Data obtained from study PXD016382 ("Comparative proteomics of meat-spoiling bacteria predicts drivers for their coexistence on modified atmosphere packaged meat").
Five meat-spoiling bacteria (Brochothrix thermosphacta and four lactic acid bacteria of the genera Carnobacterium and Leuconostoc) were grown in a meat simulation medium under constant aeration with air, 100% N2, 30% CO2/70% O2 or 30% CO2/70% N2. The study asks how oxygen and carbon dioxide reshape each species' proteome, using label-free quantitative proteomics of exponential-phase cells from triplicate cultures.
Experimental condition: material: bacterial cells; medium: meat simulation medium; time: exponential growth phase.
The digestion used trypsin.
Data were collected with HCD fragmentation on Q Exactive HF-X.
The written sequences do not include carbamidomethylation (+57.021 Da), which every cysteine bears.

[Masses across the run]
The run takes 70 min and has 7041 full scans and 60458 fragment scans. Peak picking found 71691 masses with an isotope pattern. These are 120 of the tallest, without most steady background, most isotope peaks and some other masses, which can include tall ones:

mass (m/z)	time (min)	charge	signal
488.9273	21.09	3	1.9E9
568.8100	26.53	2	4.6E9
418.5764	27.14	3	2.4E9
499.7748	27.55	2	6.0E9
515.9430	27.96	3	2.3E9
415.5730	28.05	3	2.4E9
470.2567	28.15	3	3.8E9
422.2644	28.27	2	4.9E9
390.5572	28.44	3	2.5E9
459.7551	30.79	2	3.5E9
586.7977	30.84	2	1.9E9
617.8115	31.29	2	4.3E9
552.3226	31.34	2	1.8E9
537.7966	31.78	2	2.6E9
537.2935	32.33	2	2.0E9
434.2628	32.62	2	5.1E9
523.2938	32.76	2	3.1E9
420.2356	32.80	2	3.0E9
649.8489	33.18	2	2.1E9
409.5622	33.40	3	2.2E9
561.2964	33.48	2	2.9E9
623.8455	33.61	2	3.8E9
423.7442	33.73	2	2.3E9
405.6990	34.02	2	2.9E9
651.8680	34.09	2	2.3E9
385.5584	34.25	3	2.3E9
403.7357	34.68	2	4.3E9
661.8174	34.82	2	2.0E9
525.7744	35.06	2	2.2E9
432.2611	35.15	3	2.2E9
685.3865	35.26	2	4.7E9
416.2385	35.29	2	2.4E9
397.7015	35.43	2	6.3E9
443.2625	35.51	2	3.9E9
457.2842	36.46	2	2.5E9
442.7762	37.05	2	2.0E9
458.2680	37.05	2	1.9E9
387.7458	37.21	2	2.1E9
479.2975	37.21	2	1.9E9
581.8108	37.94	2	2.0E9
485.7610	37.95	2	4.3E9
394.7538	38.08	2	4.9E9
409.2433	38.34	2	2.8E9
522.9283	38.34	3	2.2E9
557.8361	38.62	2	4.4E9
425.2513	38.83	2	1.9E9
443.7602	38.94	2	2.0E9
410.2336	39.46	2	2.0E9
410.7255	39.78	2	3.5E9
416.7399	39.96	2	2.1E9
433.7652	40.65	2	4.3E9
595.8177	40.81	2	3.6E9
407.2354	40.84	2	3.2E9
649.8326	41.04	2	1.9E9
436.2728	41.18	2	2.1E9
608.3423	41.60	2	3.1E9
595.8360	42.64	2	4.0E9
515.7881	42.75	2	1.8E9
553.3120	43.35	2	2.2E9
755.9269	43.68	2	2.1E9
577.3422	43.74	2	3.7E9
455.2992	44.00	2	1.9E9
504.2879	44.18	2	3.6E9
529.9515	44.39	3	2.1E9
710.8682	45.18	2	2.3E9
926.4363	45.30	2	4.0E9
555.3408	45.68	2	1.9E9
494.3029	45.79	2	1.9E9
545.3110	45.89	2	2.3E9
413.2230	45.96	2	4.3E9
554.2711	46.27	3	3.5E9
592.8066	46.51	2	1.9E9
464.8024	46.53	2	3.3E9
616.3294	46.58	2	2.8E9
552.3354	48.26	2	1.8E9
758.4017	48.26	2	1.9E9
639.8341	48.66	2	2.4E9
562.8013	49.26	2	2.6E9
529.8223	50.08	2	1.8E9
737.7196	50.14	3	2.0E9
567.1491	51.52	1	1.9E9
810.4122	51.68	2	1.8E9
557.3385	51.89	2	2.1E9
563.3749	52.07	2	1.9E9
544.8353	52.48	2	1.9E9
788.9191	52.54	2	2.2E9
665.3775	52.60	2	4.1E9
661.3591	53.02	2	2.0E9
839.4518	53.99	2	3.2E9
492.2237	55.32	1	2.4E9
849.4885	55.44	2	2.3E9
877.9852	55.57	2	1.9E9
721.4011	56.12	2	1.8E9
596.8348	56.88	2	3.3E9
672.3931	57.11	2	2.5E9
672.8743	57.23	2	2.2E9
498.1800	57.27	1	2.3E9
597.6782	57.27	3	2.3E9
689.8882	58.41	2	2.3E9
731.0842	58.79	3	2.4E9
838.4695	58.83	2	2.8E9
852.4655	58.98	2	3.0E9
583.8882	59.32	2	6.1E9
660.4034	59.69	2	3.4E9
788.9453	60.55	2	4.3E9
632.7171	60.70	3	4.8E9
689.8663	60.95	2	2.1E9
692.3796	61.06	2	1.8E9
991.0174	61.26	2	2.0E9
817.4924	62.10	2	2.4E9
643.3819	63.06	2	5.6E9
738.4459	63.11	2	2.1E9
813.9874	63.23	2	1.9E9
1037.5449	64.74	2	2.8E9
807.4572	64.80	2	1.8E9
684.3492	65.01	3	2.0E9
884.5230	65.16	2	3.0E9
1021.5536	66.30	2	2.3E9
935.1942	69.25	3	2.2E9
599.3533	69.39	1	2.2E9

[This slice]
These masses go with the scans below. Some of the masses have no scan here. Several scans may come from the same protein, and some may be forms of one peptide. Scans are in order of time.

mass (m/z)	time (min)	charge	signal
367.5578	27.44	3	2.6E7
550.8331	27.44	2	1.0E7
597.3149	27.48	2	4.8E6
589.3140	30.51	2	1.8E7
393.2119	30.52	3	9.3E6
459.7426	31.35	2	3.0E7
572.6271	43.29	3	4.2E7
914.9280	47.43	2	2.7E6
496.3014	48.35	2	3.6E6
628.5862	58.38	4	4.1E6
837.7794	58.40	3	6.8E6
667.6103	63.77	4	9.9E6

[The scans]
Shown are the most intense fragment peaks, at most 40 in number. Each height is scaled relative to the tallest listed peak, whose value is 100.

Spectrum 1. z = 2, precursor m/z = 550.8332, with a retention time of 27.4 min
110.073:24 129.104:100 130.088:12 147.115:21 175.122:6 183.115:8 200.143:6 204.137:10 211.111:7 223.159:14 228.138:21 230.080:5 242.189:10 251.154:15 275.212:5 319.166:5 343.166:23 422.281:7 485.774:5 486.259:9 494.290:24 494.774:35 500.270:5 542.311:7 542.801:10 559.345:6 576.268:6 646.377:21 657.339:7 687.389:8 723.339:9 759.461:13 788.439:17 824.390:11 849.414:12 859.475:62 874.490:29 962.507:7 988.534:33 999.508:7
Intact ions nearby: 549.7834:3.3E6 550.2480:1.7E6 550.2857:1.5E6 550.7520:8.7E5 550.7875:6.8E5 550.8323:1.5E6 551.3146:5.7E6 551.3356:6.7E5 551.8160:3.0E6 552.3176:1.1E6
First choice: IKATAEQAIR (confidence 99%)
Fragment assignments:
859.475  y8
494.290  y9²⁺
788.439  y7
242.189  b2
687.389  y6
175.122  y1
485.774  y9-NH3²⁺
Further peaks fit a co-eluting peptide: AGM[Oxidation]TFEQDGK, charge 2, m/z 550.25; its peaks: y1 147.115, y2 204.137, y3 319.166, y5 576.268, y6 723.339, y7 824.390

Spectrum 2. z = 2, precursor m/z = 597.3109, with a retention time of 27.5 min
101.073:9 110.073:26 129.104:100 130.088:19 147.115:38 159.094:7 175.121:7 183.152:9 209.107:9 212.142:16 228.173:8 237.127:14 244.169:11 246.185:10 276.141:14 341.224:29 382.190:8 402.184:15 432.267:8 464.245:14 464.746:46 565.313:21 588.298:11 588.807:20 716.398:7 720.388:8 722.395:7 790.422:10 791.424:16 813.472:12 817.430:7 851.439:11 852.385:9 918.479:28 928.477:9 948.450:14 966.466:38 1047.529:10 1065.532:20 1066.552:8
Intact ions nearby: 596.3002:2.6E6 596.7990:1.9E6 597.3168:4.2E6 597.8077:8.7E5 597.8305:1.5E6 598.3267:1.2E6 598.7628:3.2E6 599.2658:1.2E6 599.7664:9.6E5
First choice: M[Oxidation]KTQQEWVK (confidence 99%)
Fragment assignments:
129.104  y1-H2O
147.115  y1
918.479  y7
565.313  precursor-CH4SO²⁺
130.088  y1-NH3
212.142  b2-CH4SO
276.141  b2
246.185  y2
101.073  imm. Q
432.267  y3
228.173  y2-H2O
159.094  imm. W
817.430  y6

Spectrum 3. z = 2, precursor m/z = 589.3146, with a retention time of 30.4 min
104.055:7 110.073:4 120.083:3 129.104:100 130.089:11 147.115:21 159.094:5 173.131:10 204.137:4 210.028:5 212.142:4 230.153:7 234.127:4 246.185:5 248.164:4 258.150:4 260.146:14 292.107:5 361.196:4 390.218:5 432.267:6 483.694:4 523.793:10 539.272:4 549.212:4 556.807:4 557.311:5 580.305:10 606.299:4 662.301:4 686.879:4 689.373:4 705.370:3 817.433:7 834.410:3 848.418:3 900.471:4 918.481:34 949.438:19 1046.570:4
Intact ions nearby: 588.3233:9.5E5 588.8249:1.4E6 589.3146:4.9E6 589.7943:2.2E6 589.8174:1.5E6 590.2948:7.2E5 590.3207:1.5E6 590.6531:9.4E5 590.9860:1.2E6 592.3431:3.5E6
Against scan 2, this peptide measures about 15.99 Da lighter. Recurring here: scan 2's y1, y2, y3, y6 and y7. Moved by the same mass: that scan's b2 to 260.146.
First choice: MKTQQEWVK (confidence 99%)
Fragment assignments:
129.104  y1-H2O
918.481  y7
147.115  y1
260.146  b2
130.089  y1-NH3
523.793  y8²⁺
580.305  precursor-H2O²⁺
817.433  y6
104.055  imm. M
432.267  y3
246.185  y2
159.094  imm. W
900.471  y7-H2O
1046.570  y8
689.373  y5
361.196  b3
Further peaks fit a co-eluting peptide: TKDEVSEWGK, charge 2, m/z 589.79; its peaks: y2 204.137, b2 230.153, y3 390.218, y5 606.299, y6 705.370, y7 834.410, y8 949.438

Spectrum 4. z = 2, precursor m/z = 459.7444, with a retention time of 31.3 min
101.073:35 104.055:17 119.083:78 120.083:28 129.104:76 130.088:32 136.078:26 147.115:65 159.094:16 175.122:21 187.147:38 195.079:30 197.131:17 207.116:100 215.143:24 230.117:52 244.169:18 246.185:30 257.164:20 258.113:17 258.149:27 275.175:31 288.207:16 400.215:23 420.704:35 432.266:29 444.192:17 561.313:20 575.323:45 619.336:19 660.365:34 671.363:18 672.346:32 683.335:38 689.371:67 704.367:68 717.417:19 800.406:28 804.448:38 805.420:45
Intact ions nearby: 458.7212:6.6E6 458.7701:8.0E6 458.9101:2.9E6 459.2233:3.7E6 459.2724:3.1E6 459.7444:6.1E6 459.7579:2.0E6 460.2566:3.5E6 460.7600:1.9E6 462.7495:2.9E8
Against scan 3, this peptide measures about 259.14 Da lighter. The peaks in common include that scan's y1, y2, y3 and y5.
First choice: TQQEWVK (confidence 99%)
Fragment assignments:
129.104  y1-H2O
689.371  y5
147.115  y1
230.117  b2
101.073  imm. Q
130.088  y1-NH3
672.346  y5-NH3
246.185  y2
432.266  y3
800.406  y6-NH3
400.215  y6-H2O²⁺
561.313  y4
671.363  y5-H2O
444.192  int QEW
159.094  imm. W

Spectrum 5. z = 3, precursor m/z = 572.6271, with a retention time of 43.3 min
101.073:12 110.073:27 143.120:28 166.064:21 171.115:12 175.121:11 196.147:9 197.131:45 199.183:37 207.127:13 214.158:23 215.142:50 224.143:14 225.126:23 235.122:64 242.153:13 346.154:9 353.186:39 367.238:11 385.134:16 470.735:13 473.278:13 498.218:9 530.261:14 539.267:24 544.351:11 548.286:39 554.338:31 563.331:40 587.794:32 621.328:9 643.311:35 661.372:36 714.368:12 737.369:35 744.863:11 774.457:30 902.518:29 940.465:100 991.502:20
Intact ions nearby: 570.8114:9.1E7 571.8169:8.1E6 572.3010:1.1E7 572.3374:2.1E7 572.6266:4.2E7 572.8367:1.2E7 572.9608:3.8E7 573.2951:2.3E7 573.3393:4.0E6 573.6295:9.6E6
First choice: ELGLEPHPEGGYYVR (confidence 99%)
Fragment assignments:
940.465  y8
215.142  a2
643.311  y11-H2O²⁺
737.369  y13²⁺
587.794  y10²⁺
110.073  imm. H
539.267  y9²⁺
225.126  b2-H2O
530.261  b10²⁺
470.735  y8²⁺
714.368  y6
175.121  y1
621.328  b6-H2O

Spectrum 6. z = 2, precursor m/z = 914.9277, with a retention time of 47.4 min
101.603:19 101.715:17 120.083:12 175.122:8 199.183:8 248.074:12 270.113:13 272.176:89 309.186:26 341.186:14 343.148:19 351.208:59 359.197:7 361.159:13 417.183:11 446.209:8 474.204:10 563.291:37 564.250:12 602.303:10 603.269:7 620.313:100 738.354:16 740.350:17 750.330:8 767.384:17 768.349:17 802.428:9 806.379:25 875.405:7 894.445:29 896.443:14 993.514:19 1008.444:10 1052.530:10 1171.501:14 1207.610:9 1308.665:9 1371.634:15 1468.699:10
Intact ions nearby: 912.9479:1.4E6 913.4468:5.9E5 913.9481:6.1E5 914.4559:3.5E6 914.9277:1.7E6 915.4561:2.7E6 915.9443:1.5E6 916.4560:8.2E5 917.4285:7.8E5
First choice: CSICTDVVGVYTSDPR (confidence 99%)
Fragment assignments:
272.176  y2
894.445  y8
343.148  b3-H2O
993.514  y9
738.354  y6
361.159  b3
248.074  b2
1468.699  y13
1308.665  y12
1207.610  y11
175.122  y1

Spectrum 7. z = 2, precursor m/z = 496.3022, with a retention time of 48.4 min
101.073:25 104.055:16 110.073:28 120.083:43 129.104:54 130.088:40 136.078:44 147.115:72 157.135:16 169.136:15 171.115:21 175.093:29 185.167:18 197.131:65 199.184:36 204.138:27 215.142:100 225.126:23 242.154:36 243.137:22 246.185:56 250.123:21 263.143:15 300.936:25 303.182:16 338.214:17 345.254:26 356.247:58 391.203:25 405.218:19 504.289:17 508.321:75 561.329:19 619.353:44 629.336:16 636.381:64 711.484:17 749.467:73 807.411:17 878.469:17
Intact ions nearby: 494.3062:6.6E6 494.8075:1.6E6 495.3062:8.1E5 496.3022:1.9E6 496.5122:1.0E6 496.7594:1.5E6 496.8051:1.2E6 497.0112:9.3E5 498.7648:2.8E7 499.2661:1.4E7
First choice: ELLQYVVK (confidence 99%)
Fragment assignments:
215.142  a2
508.321  y4
749.467  y6
147.115  y1
636.381  y5
246.185  y2
129.104  y1-H2O
619.353  y5-NH3
136.078  imm. Y
130.088  y1-NH3
242.154  int LQ
345.254  y3
101.073  imm. Q
391.203  int QYV
225.126  b2-H2O
243.137  b2
405.218  int LQY
338.214  b3-H2O
504.289  int LQYV
629.336  b5-H2O
263.143  int YV

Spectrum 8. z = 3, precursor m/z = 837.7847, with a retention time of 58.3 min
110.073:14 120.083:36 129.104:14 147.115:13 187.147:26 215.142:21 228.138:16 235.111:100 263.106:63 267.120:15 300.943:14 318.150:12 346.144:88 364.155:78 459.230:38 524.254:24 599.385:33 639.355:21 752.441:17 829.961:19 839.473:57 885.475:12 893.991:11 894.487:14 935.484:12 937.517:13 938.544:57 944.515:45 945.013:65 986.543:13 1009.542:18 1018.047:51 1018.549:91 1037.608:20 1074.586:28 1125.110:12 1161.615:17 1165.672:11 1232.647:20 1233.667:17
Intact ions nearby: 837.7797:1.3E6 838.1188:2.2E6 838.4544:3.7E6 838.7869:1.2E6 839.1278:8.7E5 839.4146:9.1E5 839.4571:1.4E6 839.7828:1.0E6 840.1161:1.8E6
First choice: DFTLFTQAELLASHSNHPEIIK (confidence 90%)
Fragment assignments:
235.111  a2
1018.549  y18²⁺ 13C
346.144  b3-H2O
364.155  b3
945.013  y17²⁺ 13C
263.106  b2
1018.047  y18²⁺
944.515  y17²⁺
459.230  b4-H2O
120.083  imm. F
599.385  y5
1074.586  y9
187.147  y3²⁺
215.142  int TL
1232.647  y11
829.961  y15²⁺
1009.542  y18-NH3²⁺
1161.615  y10
110.073  imm. H
129.104  y1-H2O
894.487  y16²⁺ 13C
937.517  y8
147.115  y1
1125.110  y20²⁺
885.475  y16-NH3²⁺
893.991  y16²⁺

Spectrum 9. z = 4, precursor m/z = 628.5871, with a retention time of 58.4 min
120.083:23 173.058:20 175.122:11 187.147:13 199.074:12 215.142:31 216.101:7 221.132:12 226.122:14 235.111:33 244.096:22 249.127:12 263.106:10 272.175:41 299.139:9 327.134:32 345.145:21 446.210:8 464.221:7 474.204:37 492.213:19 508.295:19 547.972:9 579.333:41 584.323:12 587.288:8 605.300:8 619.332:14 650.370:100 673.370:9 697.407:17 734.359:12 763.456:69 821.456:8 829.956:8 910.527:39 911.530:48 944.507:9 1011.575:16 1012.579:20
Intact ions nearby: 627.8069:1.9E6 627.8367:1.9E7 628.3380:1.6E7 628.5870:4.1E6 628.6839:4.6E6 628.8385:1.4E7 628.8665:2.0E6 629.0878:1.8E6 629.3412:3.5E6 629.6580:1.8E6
Same neutral mass as scan 8, at another charge and at about the same time. The peaks in common include scan 8's b2, y3²⁺, y15²⁺ and y17²⁺.
First choice: DFTLFTQAELLASHSNHPEIIK (confidence 60%)
Fragment assignments:
235.111  a2
120.083  imm. F
187.147  y3²⁺
263.106  b2
944.507  y17²⁺
673.370  y12²⁺
829.956  y15²⁺
821.456  y15-NH3²⁺

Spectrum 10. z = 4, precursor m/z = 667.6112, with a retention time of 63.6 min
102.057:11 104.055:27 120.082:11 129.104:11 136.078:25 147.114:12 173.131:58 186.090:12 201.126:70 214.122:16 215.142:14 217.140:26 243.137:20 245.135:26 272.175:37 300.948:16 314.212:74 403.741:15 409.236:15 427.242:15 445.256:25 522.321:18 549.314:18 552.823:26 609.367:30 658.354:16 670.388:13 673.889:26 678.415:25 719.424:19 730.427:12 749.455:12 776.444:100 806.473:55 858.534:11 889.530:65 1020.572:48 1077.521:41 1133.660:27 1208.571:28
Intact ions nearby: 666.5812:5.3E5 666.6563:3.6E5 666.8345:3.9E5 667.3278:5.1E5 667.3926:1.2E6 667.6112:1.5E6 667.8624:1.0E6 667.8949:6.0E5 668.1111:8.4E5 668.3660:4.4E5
First choice: KLAEIDYDEMLELANLGAGVLHPR (confidence 99%)
Fragment assignments:
806.473  y8
1077.521  b9
272.175  y2
609.367  y12²⁺
1208.571  b10
104.055  imm. M
673.889  y13²⁺
552.823  y11²⁺
136.078  imm. Y
678.415  y6
522.321  y4
409.236  y3
403.741  y8²⁺
670.388  b6
186.090  int GAG
730.427  y14²⁺
749.455  y7
102.057  imm. E
Further peaks fit a co-eluting peptide: SILMLGGIGTMLK, charge 2, m/z 667.39; its peaks: y1 147.114, b2 201.126, b3 314.212, b4 445.256, y5 549.314, y7 719.424, y8 776.444, y9 889.530, y10 1020.572, y11 1133.660

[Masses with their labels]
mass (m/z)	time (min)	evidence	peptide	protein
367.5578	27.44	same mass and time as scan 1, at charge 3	IKATAEQAIR	Aspartokinase (A0A1D2LTU5)
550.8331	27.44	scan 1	IKATAEQAIR	Aspartokinase (A0A1D2LTU5)
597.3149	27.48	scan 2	M[Oxidation]KTQQEWVK	Cupin (A0A1D2K3K9)
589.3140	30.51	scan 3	MKTQQEWVK	Cupin (A0A1D2K3K9)
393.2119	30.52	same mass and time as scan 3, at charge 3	MKTQQEWVK	Cupin (A0A1D2K3K9)
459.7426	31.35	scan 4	TQQEWVK	Cupin (A0A1D2K3K9)
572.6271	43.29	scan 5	ELGLEPHPEGGYYVR	Cupin (A0A1D2K3K9)
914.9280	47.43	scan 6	CSICTDVVGVYTSDPR	Aspartokinase (A0A1D2LTU5)
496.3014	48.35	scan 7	ELLQYVVK	Cupin (A0A1D2K3K9)
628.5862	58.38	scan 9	DFTLFTQAELLASHSNHPEIIK (uncertain)	Cupin (A0A1D2K3K9), if the peptide is right
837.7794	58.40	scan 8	DFTLFTQAELLASHSNHPEIIK	Cupin (A0A1D2K3K9)
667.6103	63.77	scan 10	KLAEIDYDEMLELANLGAGVLHPR	Aspartokinase (A0A1D2LTU5)

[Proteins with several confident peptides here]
- Scans 1, 6 and 10: 3 peptides of Aspartokinase (CNY62_02760, A0A1D2LTU5). These scans cover residues 19-28, 169-184 and 191-214 of its 403 residues.
- Scans 2, 3, 4, 5, 7 and 8: 5 peptides of Cupin (BTBSAS_40007, A0A1D2K3K9). These scans cover residues 1-24, 98-105 and 135-156 of its 165 residues. Scan 9 may belong here too.